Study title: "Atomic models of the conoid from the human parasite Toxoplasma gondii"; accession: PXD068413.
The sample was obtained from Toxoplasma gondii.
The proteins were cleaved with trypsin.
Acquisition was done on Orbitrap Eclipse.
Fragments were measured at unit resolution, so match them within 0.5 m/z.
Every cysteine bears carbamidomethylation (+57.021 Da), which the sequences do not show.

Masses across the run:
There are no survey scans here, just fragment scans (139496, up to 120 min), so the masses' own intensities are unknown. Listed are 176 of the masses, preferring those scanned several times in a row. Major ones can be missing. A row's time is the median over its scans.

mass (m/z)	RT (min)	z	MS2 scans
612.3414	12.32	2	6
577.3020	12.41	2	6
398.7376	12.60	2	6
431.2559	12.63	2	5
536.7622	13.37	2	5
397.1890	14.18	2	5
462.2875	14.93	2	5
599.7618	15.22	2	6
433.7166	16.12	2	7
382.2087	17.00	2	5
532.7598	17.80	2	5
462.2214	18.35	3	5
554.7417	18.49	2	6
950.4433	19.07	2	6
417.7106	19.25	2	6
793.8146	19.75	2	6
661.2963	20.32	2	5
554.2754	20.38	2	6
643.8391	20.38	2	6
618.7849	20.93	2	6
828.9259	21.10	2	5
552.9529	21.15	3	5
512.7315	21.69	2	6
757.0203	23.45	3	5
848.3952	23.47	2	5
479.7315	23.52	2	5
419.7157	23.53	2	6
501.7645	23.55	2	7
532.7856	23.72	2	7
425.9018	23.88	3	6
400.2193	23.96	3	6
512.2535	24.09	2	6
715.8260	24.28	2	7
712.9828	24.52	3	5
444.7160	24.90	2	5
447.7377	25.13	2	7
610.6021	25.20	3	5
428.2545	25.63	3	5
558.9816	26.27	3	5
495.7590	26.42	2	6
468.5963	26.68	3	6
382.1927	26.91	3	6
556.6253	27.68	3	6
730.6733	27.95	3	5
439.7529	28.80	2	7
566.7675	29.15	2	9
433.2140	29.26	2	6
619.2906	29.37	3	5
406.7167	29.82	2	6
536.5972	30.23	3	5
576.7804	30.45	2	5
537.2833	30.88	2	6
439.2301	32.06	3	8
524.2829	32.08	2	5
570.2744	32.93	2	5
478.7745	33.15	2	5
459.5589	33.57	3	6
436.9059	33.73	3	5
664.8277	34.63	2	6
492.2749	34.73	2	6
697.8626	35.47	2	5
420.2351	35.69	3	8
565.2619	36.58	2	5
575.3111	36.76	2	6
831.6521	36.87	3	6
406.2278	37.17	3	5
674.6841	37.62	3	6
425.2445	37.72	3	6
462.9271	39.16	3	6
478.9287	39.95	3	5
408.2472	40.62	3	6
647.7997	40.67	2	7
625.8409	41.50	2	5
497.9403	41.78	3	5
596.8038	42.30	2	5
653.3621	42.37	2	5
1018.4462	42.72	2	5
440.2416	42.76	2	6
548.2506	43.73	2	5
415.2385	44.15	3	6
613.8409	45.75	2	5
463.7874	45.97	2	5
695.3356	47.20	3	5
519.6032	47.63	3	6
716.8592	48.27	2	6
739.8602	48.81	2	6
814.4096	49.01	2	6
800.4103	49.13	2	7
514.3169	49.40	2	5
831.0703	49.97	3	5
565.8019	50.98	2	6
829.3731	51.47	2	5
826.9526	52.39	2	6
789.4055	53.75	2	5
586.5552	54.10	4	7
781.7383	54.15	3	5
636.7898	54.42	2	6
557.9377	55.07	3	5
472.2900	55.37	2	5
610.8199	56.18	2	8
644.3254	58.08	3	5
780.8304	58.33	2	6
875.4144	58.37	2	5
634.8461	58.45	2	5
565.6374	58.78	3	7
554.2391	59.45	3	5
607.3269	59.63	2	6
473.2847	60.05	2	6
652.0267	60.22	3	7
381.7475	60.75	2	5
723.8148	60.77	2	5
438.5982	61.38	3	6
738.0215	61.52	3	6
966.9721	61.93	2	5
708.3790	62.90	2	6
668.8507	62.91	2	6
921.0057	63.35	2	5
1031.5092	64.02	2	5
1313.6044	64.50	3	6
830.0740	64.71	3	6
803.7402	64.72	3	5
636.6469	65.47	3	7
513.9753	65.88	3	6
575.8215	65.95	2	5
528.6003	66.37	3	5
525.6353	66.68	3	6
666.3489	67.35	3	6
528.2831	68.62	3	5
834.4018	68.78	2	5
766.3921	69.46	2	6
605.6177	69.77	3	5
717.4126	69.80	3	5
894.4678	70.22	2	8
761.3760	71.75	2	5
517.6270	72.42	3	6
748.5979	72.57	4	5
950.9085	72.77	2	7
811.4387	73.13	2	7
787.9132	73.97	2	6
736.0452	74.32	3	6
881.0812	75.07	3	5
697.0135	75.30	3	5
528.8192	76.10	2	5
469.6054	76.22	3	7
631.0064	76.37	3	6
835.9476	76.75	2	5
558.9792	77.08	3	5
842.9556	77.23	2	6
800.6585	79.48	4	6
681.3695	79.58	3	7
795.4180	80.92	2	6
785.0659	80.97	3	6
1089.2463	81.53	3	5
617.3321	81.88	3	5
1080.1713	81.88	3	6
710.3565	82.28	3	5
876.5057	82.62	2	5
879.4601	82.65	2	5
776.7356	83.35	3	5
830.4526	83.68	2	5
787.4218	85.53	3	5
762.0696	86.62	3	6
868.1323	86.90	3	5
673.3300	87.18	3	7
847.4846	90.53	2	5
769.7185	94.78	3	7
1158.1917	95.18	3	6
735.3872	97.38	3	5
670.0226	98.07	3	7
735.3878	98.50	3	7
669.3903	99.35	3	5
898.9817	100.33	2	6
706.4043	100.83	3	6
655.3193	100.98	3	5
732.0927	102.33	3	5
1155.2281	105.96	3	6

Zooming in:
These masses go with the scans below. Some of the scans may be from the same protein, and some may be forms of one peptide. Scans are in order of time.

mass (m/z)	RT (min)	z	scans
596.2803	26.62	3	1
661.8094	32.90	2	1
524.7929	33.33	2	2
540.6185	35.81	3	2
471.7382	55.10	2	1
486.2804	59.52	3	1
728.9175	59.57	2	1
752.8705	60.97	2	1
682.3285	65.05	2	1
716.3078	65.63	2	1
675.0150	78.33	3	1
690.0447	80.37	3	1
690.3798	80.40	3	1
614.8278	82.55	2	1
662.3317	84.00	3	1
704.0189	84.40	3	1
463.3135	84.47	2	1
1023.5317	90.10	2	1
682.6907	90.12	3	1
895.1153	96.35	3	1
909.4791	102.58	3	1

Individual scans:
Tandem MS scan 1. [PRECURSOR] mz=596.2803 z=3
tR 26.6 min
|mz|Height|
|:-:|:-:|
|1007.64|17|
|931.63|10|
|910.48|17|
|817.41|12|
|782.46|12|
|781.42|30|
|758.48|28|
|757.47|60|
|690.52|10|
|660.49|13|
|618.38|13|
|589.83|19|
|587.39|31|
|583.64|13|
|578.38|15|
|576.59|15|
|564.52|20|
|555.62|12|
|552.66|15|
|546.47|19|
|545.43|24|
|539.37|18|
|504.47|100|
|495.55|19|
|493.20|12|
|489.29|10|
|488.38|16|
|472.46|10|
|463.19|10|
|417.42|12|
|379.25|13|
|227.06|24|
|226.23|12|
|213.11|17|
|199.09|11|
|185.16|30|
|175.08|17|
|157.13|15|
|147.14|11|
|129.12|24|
Rank 1: LVAGEMGQNEPDQGGQR isolated at M+1
Reliability: fairly high
Other possibilities: none
Marked peaks:
157.13  y1-18
175.08  y1
185.16  a2
213.11  b2
379.25  y7(2+)
417.42  y4
545.43  y5
660.49  y6
757.47  y7
758.48  y7 iso1

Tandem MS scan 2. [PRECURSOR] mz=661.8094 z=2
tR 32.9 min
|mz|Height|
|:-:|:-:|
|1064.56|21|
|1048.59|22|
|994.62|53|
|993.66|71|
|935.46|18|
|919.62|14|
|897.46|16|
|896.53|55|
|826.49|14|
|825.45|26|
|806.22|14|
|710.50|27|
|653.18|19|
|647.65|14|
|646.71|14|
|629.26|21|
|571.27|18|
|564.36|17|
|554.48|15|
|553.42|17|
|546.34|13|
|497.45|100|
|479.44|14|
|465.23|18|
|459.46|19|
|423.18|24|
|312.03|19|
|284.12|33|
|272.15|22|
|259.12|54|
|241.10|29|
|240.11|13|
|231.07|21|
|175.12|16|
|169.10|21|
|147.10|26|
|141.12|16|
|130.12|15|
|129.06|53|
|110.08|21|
Rank 1: EEAPADSTVFEK
Reliability: high
Other possibilities: none
From: MYND finger domain-containing protein (TGME49_285810, S8GGU2)
Marked peaks:
129.06  y1-18
147.10  y1
231.07  a2
241.10  b2-18
259.12  b2
312.03  b3-18
423.18  y3
497.45  y9(2+)
653.18  precursor-18(2+)
710.50  y6
825.45  y7
826.49  y7 iso1
896.53  y8
897.46  y8 iso1
993.66  y9
994.62  y9 iso1
1064.56  y10

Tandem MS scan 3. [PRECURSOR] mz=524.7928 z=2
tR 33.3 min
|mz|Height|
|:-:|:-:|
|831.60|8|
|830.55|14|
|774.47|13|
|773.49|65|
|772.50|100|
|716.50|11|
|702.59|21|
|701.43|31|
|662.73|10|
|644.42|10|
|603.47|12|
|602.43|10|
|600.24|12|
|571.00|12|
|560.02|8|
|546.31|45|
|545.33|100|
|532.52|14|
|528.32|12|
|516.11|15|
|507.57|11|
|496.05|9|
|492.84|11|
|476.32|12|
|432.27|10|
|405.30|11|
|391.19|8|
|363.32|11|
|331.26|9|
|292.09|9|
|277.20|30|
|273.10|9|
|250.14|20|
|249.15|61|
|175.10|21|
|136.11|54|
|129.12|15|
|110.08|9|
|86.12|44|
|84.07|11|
Rank 1: LYAGVPVSSR
Reliability: high
Other possibilities: none
From: MYND finger domain-containing protein (TGME49_285810, S8GGU2)
Marked peaks:
136.11  immonium Y
175.10  y1
249.15  a2
273.10  y5(2+)
277.20  b2
405.30  b4
476.32  a5
516.11  precursor-18(2+)
528.32  y5-17
545.33  y5
546.31  y5 iso1
644.42  y6
701.43  y7
772.50  y8

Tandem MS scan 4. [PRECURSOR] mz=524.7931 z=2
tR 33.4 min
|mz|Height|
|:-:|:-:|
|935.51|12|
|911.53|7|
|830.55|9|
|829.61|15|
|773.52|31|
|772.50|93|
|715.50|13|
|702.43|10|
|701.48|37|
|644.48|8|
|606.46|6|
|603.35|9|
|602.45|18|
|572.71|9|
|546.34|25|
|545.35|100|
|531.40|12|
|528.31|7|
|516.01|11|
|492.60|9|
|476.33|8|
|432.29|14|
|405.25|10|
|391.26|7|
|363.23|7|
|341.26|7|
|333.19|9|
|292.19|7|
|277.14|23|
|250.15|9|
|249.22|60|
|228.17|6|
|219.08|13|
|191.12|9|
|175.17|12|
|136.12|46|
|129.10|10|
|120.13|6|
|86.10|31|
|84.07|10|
Same precursor as scan 3 and at about the same time. Recurring here: that scan's b2, b4, y1, y5, y6, y7 and y8.
Rank 1: LYAGVPVSSR
Reliability: high
Other possibilities: none
From: MYND finger domain-containing protein (TGME49_285810, S8GGU2)
Marked peaks:
136.12  immonium Y
175.17  y1
249.22  a2
277.14  b2
405.25  b4
476.33  a5
516.01  precursor-18(2+)
528.31  y5-17
545.35  y5
546.34  y5 iso1
644.48  y6
701.48  y7
702.43  y7 iso1
772.50  y8
773.52  y8 iso1
935.51  y9

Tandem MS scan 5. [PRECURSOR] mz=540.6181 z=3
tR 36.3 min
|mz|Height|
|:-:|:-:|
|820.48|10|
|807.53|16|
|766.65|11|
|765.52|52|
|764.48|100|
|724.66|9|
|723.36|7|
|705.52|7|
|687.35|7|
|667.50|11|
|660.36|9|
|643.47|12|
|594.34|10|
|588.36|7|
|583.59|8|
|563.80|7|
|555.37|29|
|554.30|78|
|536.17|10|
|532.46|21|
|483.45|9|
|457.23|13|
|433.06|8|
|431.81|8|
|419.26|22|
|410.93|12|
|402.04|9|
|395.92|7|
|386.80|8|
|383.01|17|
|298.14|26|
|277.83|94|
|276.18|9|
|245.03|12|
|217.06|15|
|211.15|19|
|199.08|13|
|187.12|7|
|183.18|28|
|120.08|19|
Rank 1: LTADKVTAPEASNFR
Reliability: fairly high
Other possibilities: none
From: MYND finger domain-containing protein (TGME49_285810, S8GGU2)
Marked peaks:
120.08  immonium F
187.12  a2
410.93  y7(2+)
419.26  y3-17
594.34  y5
705.52  y6-18
820.48  y7

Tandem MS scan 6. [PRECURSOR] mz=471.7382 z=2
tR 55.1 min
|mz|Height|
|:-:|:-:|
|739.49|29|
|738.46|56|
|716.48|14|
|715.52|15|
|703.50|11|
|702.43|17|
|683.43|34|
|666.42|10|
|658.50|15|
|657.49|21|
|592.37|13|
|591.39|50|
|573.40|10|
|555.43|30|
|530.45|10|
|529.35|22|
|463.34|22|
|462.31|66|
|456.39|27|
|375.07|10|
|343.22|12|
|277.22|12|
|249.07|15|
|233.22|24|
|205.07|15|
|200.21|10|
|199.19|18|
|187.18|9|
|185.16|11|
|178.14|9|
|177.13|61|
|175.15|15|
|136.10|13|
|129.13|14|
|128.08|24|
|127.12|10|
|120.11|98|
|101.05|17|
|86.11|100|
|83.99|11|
Rank 1: GFFESLSR
Reliability: fairly high
Other possibilities: none
From: MYND finger domain-containing protein (TGME49_285810, S8GGU2)
Marked peaks:
86.11  immonium L/I
120.11  immonium F
175.15  y1
177.13  a2
187.18  b2-18
205.07  b2
462.31  y4
463.34  y4 iso1
591.39  y5
592.37  y5 iso1
738.46  y6
739.49  y6 iso1

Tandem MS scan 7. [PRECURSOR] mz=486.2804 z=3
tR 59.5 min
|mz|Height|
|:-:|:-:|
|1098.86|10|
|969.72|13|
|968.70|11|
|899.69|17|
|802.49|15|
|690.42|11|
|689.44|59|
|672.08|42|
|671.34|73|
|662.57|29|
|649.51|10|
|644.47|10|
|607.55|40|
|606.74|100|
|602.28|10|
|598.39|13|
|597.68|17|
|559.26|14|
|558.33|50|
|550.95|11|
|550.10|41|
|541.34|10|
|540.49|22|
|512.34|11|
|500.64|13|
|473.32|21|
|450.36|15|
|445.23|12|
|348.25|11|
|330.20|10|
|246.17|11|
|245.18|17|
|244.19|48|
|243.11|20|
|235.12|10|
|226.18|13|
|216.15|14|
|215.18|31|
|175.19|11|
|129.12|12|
Rank 1: HPLPIPLSENLAR
Reliability: high
Other possibilities: none
From: MYND finger domain-containing protein (TGME49_285810, S8GGU2)
Marked peaks:
175.19  y1
235.12  b2
246.17  y2
330.20  b3-18
348.25  b3
445.23  b4
450.36  y8(2+)
473.32  y4
550.10  b10(2+)
558.33  b5
559.26  b5 iso1
602.28  y5
606.74  b11(2+)
689.44  y6
690.42  y6 iso1
802.49  y7

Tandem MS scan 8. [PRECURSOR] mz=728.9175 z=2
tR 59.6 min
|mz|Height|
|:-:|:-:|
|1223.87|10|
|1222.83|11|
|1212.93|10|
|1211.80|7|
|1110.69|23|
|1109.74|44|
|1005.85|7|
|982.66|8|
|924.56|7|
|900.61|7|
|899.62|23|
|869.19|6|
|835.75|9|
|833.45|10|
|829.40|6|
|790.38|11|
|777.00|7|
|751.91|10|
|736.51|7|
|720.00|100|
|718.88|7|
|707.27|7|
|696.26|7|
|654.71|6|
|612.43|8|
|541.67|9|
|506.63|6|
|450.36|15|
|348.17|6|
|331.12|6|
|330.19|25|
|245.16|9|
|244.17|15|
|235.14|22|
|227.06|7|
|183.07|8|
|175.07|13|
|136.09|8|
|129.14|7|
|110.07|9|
The same neutral mass as scan 7, in a different charge state and at about the same time. Recurring here: that scan's b2, b3, y1 and y8(2+).
Rank 1: HPLPIPLSENLAR
Reliability: high
Other possibilities: none
From: MYND finger domain-containing protein (TGME49_285810, S8GGU2)
Marked peaks:
175.07  y1
235.14  b2
330.19  b3-18
348.17  b3
450.36  y8(2+)
720.00  precursor-18(2+)
899.62  y8
900.61  y8 iso1
1109.74  y10
1110.69  y10 iso1
1211.80  b11
1222.83  y11
1223.87  y11 iso1

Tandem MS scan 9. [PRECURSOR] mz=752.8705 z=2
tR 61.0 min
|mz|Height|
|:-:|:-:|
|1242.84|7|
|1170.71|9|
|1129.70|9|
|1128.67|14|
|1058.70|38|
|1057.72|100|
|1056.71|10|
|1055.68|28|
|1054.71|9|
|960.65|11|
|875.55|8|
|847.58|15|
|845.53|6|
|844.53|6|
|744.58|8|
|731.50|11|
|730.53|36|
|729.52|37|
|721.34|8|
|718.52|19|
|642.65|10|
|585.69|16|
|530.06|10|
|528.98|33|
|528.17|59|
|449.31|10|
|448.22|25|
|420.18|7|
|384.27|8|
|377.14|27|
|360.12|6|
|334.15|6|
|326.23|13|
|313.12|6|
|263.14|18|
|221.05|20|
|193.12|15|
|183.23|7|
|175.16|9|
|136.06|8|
Rank 1: M[+15.9949]DNAPLESTLLER
Reliability: high
Other possibilities: none
From: MYND finger domain-containing protein (TGME49_285810, S8GGU2)
Marked peaks:
175.16  y1
263.14  b2
360.12  b3-17
377.14  b3
420.18  a4
448.22  b4
449.31  b4 iso1
528.17  b5-17
718.52  y6
847.58  y7
960.65  y8
1057.72  y9
1058.70  y9 iso1
1128.67  y10
1129.70  y10 iso1
1242.84  y11

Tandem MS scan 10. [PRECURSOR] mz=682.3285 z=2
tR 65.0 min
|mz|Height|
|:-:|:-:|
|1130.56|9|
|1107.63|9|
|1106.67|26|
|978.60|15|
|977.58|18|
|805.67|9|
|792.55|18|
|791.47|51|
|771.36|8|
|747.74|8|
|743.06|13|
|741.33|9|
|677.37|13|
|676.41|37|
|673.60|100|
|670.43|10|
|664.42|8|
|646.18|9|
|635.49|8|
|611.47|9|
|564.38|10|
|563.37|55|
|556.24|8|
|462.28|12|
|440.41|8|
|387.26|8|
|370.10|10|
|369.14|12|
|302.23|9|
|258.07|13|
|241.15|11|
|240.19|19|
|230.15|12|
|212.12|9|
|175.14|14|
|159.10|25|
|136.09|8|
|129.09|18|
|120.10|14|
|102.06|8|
Rank 1: QEEWDITSLSR
Reliability: high
Other possibilities: none
From: MYND finger domain-containing protein (TGME49_285810, S8GGU2)
Marked peaks:
159.10  immonium W
175.14  y1
230.15  a2
240.19  b2-18
258.07  b2
369.14  b3-18
387.26  b3
462.28  y4
556.24  b4-17
563.37  y5
564.38  y5 iso1
673.60  precursor-18(2+)
676.41  y6
677.37  y6 iso1
791.47  y7
792.55  y7 iso1
977.58  y8
1106.67  y9
1107.63  y9 iso1

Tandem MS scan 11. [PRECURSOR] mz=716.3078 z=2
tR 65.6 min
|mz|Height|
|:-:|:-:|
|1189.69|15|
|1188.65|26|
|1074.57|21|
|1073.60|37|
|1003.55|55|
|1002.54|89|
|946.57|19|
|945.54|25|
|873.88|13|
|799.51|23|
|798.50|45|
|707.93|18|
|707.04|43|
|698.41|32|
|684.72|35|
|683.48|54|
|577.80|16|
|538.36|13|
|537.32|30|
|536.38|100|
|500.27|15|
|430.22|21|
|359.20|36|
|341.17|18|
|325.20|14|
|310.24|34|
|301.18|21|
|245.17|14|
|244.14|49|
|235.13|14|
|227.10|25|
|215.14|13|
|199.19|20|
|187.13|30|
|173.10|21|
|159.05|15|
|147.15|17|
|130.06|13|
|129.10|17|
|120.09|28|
Rank 1: GDADAGFDFPEYK
Reliability: high
Other possibilities: none
From: Vacuolar protein sorting-associated protein 29 (TGME49_252490, A0A125YRI3)
Marked peaks:
120.09  immonium F
129.10  y1-18
147.15  y1
173.10  b2
244.14  b3
310.24  y2
341.17  b4-18
359.20  b4
430.22  b5
536.38  y4
537.32  y4 iso1
683.48  y5
707.04  precursor-18(2+)
798.50  y6
799.51  y6 iso1
945.54  y7
946.57  y7 iso1
1002.54  y8
1003.55  y8 iso1
1073.60  y9
1074.57  y9 iso1
1188.65  y10
1189.69  y10 iso1

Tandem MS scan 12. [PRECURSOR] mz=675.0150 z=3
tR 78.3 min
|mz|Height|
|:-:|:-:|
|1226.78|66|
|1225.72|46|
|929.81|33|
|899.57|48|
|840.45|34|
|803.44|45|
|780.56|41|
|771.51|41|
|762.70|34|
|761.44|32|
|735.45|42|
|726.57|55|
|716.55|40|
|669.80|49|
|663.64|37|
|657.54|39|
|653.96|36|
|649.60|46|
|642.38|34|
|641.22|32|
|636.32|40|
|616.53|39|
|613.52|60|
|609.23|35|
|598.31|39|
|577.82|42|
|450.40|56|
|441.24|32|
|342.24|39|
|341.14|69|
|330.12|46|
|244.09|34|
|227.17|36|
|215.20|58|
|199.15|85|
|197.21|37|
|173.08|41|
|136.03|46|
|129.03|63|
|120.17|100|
Rank 1: ELTDILIADYDYEKPPK
Reliability: high
Other possibilities: none
From: MYND finger domain-containing protein (TGME49_285810, S8GGU2)
Marked peaks:
129.03  y1-18
136.03  immonium Y
215.20  a2
244.09  y2
341.14  y3
577.82  y9(2+)
598.31  y5
613.52  y10(2+)
669.80  y11(2+)
726.57  y12(2+)
761.44  y6
840.45  y14(2+)
1225.72  y10

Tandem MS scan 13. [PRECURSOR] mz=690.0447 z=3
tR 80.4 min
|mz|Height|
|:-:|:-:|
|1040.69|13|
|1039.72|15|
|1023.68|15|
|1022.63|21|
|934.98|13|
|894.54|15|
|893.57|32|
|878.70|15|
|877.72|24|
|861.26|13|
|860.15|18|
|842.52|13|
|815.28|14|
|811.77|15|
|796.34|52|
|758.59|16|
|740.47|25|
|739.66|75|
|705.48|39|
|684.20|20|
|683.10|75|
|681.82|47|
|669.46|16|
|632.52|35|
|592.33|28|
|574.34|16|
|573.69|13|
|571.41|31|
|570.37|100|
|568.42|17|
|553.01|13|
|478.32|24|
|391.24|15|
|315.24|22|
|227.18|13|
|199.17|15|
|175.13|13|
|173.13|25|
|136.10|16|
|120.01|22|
Rank 1: LSNYLLTGALESHVPGLQR
Reliability: high
Other possibilities: none
From: MYND finger domain-containing protein (TGME49_285810, S8GGU2)
Marked peaks:
136.10  immonium Y
173.13  a2
175.13  y1
315.24  b3
478.32  b4
568.42  y10(2+)
570.37  y5
571.41  y5 iso1
574.34  b5-17
632.52  y12(2+)
669.46  y6
683.10  y13(2+)
739.66  y14(2+)
796.34  y15(2+)
877.72  y16(2+)
893.57  y8
894.54  y8 iso1
934.98  y17(2+)
1022.63  y9
1023.68  y9 iso1

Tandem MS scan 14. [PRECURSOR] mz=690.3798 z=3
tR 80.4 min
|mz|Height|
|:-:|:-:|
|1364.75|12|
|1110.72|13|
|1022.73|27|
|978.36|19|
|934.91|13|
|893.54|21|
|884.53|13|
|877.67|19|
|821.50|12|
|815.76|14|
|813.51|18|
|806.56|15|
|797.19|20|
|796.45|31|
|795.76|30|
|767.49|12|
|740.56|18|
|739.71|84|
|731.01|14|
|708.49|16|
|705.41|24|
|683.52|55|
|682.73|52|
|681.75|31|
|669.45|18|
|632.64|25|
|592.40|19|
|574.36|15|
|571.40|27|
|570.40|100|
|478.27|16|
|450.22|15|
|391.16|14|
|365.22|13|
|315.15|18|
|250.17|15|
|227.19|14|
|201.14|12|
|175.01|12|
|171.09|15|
Rank 1: LSNYLLTGALESHVPGLQR isolated at M+1
Reliability: high
Other possibilities: none
From: MYND finger domain-containing protein (TGME49_285810, S8GGU2)
Marked peaks:
175.01  y1
201.14  b2
315.15  b3
478.27  b4
570.40  y5
571.40  y5 iso1
574.36  b5-17
632.64  y12(2+)
669.45  y6
682.73  y13(2+)
739.71  y14(2+)
796.45  y15(2+)
806.56  y7
877.67  y16(2+)
893.54  y8
934.91  y17(2+)
978.36  y18(2+)
1364.75  y13

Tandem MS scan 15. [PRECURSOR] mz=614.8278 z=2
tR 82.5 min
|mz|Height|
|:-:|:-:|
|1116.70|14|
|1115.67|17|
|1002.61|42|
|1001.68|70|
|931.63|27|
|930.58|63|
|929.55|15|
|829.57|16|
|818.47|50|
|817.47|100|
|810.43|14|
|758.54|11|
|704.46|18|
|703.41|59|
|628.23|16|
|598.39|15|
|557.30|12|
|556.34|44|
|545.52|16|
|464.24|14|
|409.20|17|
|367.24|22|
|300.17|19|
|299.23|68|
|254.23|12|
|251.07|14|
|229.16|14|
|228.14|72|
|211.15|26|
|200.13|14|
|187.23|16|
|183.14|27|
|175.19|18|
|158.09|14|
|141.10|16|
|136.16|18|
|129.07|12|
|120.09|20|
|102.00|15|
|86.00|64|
Rank 1: LNALNFFAYR
Reliability: high
Other possibilities: none
From: MYND finger domain-containing protein (TGME49_285810, S8GGU2)
Marked peaks:
120.09  immonium F
136.16  immonium Y
158.09  y1-17
175.19  y1
200.13  a2
211.15  b2-17
228.14  b2
299.23  b3
409.20  y3
556.34  y4
557.30  y4 iso1
703.41  y5
704.46  y5 iso1
817.47  y6
818.47  y6 iso1
930.58  y7
931.63  y7 iso1
1001.68  y8
1002.61  y8 iso1
1115.67  y9
1116.70  y9 iso1

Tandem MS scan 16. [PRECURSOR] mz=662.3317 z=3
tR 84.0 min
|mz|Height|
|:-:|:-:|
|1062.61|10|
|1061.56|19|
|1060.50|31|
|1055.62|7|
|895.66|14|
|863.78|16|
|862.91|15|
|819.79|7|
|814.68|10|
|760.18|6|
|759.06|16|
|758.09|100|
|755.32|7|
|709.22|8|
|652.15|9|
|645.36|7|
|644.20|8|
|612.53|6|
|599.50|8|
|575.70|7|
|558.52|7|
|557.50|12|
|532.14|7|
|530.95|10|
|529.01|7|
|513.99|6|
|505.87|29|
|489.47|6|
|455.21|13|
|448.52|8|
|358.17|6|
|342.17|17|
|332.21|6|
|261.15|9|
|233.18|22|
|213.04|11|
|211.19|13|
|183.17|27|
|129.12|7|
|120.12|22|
Rank 1: LFPLPDELPCWRPGCK
Reliability: fairly high
Other possibilities: none
From: MYND finger domain-containing protein (TGME49_285810, S8GGU2)
Marked peaks:
120.12  immonium F
129.12  y1-18
233.18  a2
261.15  b2
342.17  b6(2+)
358.17  b3
505.87  y12(3+)
530.95  y8(2+)
575.70  y14(3+)
652.15  y10(2+)
709.22  y11(2+)
758.09  y12(2+)
814.68  y13(2+)
862.91  y14(2+)
1060.50  y8
1061.56  y8 iso1

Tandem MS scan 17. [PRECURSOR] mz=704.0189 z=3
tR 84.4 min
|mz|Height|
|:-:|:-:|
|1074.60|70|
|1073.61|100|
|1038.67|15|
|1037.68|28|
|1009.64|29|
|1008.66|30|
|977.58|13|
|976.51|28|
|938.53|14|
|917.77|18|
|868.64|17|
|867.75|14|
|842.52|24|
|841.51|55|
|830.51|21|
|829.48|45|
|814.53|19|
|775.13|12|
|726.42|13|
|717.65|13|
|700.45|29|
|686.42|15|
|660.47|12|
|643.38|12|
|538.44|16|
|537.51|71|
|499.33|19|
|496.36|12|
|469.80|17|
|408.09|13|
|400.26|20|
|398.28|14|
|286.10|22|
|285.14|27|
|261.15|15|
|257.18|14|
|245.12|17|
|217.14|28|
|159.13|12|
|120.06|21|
Rank 1: VYHVLNDPVPFEGFSFSR
Reliability: high
Other possibilities: none
From: MYND finger domain-containing protein (TGME49_285810, S8GGU2)
Marked peaks:
120.06  immonium F
245.12  b2-18 or y2-17
400.26  b3
469.80  b8(2+)
496.36  y4
499.33  b4
537.51  y9(2+)
643.38  y5
700.45  y6
726.42  b6
829.48  y7
830.51  y7 iso1
841.51  b7
842.52  b7 iso1
938.53  b8
976.51  y8
977.58  y8 iso1
1037.68  b9
1038.67  b9 iso1
1073.61  y9
1074.60  y9 iso1

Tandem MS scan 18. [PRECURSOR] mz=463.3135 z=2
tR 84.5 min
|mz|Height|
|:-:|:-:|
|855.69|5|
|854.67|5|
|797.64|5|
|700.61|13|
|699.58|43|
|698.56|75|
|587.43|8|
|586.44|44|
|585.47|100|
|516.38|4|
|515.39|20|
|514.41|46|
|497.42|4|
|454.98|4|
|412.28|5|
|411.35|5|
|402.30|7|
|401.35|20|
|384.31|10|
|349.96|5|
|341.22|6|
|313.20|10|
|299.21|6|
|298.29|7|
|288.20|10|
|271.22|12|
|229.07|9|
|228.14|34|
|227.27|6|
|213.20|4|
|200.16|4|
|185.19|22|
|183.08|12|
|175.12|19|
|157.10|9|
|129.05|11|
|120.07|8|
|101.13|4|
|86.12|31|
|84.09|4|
Rank 1: AGVLALLLR
Reliability: high
Other possibilities: none
From: MYND finger domain-containing protein (TGME49_285810, S8GGU2)
Marked peaks:
86.12  immonium L/I
101.13  a2
129.05  b2
157.10  y1-18
175.12  y1
200.16  a3
228.14  b3
271.22  y2-17
288.20  y2
313.20  a4
341.22  b4
349.96  y6(2+)
384.31  y3-17 or a5
401.35  y3
402.30  y3 iso1
412.28  b5
514.41  y4
515.39  y4 iso1
585.47  y5
586.44  y5 iso1
698.56  y6
699.58  y6 iso1
797.64  y7
854.67  y8

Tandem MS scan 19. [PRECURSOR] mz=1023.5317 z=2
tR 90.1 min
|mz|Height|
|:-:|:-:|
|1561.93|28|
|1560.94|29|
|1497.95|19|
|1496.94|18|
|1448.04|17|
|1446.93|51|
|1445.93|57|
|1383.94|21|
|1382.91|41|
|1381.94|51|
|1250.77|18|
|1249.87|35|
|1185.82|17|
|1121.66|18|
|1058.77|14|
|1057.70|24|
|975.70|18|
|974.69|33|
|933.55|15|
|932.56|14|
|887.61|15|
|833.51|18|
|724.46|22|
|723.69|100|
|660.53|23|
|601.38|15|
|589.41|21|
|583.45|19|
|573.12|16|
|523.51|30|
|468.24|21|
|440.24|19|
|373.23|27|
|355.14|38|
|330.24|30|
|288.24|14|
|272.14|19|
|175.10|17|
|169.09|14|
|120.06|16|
Rank 1: DGVTLDPVQM[+15.9949]SNLASTLLR
Reliability: high
Other possibilities: none
From: MYND finger domain-containing protein (TGME49_285810, S8GGU2)
Marked peaks:
175.10  y1
272.14  b3
288.24  y2
355.14  b4-18
373.23  b4
468.24  b5-18
583.45  b6-18
589.41  y5
601.38  b6
660.53  y6
723.69  y13(2+)
887.61  y8
974.69  y9
975.70  y9 iso1
1121.66  y10
1249.87  y11
1250.77  y11 iso1
1445.93  y13
1446.93  y13 iso1
1560.94  y14
1561.93  y14 iso1

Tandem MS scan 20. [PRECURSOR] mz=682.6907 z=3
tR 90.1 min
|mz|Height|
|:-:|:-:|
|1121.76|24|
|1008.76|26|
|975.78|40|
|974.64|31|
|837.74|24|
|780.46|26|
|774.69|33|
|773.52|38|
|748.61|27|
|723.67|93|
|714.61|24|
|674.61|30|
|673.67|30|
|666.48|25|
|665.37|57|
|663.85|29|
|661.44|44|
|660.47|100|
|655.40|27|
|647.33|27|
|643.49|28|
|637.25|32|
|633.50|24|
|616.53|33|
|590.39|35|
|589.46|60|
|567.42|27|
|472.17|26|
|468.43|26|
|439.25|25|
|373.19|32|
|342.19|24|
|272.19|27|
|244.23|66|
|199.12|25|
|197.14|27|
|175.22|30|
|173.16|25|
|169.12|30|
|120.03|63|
The same neutral mass as scan 19, at another charge and at about the same time. Shared peaks include scan 19's b3, b4, y1, y5, y6, y9, y10 and y13(2+).
Rank 1: DGVTLDPVQM[+15.9949]SNLASTLLR
Reliability: high
Other possibilities: none
From: MYND finger domain-containing protein (TGME49_285810, S8GGU2)
Marked peaks:
173.16  b2
175.22  y1
244.23  a3
272.19  b3
373.19  b4
589.46  y5
637.25  b12(2+)
643.49  y6-17
660.47  y6
661.44  y6 iso1
714.61  y13-18(2+)
723.67  y13(2+)
773.52  y7
780.46  b8-17 or y14(2+)
837.74  y15(2+)
974.64  y9
1121.76  y10

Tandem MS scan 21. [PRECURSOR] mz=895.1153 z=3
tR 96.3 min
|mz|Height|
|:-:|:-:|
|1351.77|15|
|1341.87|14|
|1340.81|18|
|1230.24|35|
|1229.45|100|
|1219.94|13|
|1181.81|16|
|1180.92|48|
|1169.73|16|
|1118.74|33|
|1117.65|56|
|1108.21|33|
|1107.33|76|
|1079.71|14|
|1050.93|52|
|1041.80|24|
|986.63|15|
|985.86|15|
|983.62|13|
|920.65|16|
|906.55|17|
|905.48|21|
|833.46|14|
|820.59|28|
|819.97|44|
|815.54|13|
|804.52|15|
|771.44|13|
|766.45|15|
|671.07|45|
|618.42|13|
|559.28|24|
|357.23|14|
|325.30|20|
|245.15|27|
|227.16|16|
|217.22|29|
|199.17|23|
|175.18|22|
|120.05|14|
Rank 1: ILPFLEEGRPDLADPDTWSQIDR
Reliability: high
Other possibilities: none
From: MYND finger domain-containing protein (TGME49_285810, S8GGU2)
Marked peaks:
120.05  immonium F
175.18  y1
199.17  a2
227.16  b2
357.23  b6(2+)
559.28  y9(2+)
618.42  y5
766.45  y13(2+)
804.52  y6
819.97  y21(3+)
905.48  y7
985.86  y17(2+)
1041.80  y18-18(2+)
1050.93  y18(2+)
1107.33  y19(2+)
1117.65  y9
1118.74  y9 iso1
1180.92  y20(2+)
1229.45  y21(2+)

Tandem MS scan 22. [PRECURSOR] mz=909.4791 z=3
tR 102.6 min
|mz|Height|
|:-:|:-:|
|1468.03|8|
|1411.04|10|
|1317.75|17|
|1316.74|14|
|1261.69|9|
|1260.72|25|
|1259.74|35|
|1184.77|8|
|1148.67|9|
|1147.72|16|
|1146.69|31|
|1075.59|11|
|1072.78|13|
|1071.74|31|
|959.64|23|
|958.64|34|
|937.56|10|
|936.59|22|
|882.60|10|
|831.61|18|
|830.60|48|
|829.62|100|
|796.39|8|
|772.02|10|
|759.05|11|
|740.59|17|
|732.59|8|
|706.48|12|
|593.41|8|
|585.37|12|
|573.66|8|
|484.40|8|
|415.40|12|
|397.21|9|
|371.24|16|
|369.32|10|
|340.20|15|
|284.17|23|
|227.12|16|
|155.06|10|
Rank 1: TALFTAM[+15.9949]HDAAIGPELLEPFTLPVR
Reliability: high
Other possibilities: none
From: MYND finger domain-containing protein (TGME49_285810, S8GGU2)
Marked peaks:
371.24  y3
415.40  y7(2+) or b4-18
484.40  y4
585.37  y5
732.59  y6
772.02  b15(2+)
829.62  y7
830.60  y7 iso1
958.64  y8
959.64  y8 iso1
1071.74  y9
1072.78  y9 iso1
1075.59  b10
1146.69  b11
1184.77  y10
1259.74  b12
1260.72  b12 iso1
1316.74  b13
1411.04  y12
1468.03  y13

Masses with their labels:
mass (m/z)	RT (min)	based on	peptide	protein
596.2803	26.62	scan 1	LVAGEMGQNEPDQGGQR isolated at M+1	-
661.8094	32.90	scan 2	EEAPADSTVFEK	MYND finger domain-containing protein (S8GGU2)
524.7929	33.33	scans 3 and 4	LYAGVPVSSR	MYND finger domain-containing protein (S8GGU2)
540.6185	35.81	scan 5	LTADKVTAPEASNFR	MYND finger domain-containing protein (S8GGU2)
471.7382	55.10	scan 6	GFFESLSR	MYND finger domain-containing protein (S8GGU2)
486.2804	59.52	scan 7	HPLPIPLSENLAR	MYND finger domain-containing protein (S8GGU2)
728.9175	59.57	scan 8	HPLPIPLSENLAR	MYND finger domain-containing protein (S8GGU2)
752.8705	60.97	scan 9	M[+15.9949]DNAPLESTLLER	MYND finger domain-containing protein (S8GGU2)
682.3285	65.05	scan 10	QEEWDITSLSR	MYND finger domain-containing protein (S8GGU2)
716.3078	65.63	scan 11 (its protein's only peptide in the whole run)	GDADAGFDFPEYK	Vacuolar protein sorting-associated protein 29 (A0A125YRI3) (rests on one peptide)
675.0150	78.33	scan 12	ELTDILIADYDYEKPPK	MYND finger domain-containing protein (S8GGU2)
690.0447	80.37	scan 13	LSNYLLTGALESHVPGLQR	MYND finger domain-containing protein (S8GGU2)
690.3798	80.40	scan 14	LSNYLLTGALESHVPGLQR isolated at M+1	MYND finger domain-containing protein (S8GGU2)
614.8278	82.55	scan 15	LNALNFFAYR	MYND finger domain-containing protein (S8GGU2)
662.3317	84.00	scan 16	LFPLPDELPCWRPGCK	MYND finger domain-containing protein (S8GGU2)
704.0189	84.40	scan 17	VYHVLNDPVPFEGFSFSR	MYND finger domain-containing protein (S8GGU2)
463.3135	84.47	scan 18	AGVLALLLR	MYND finger domain-containing protein (S8GGU2)
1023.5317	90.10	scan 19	DGVTLDPVQM[+15.9949]SNLASTLLR	MYND finger domain-containing protein (S8GGU2)
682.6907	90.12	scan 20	DGVTLDPVQM[+15.9949]SNLASTLLR	MYND finger domain-containing protein (S8GGU2)
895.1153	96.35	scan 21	ILPFLEEGRPDLADPDTWSQIDR	MYND finger domain-containing protein (S8GGU2)
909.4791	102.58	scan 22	TALFTAM[+15.9949]HDAAIGPELLEPFTLPVR	MYND finger domain-containing protein (S8GGU2)

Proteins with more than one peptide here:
- Scans 2, 3, 4, 5, 6, 7, 8, 9, 10, 12, 13, 14, 15, 16, 17, 18, 19, 20, 21 and 22: 16 peptides of MYND finger domain-containing protein (TGME49_285810, S8GGU2). These scans cover residues 348-359, 372-384, 408-424, 463-473, 481-498, 566-575, 677-698, 766-784, 789-798, 825-843, 932-939, 1004-1026, 1033-1057, 1077-1092 and 1097-1111 of its 1189 residues.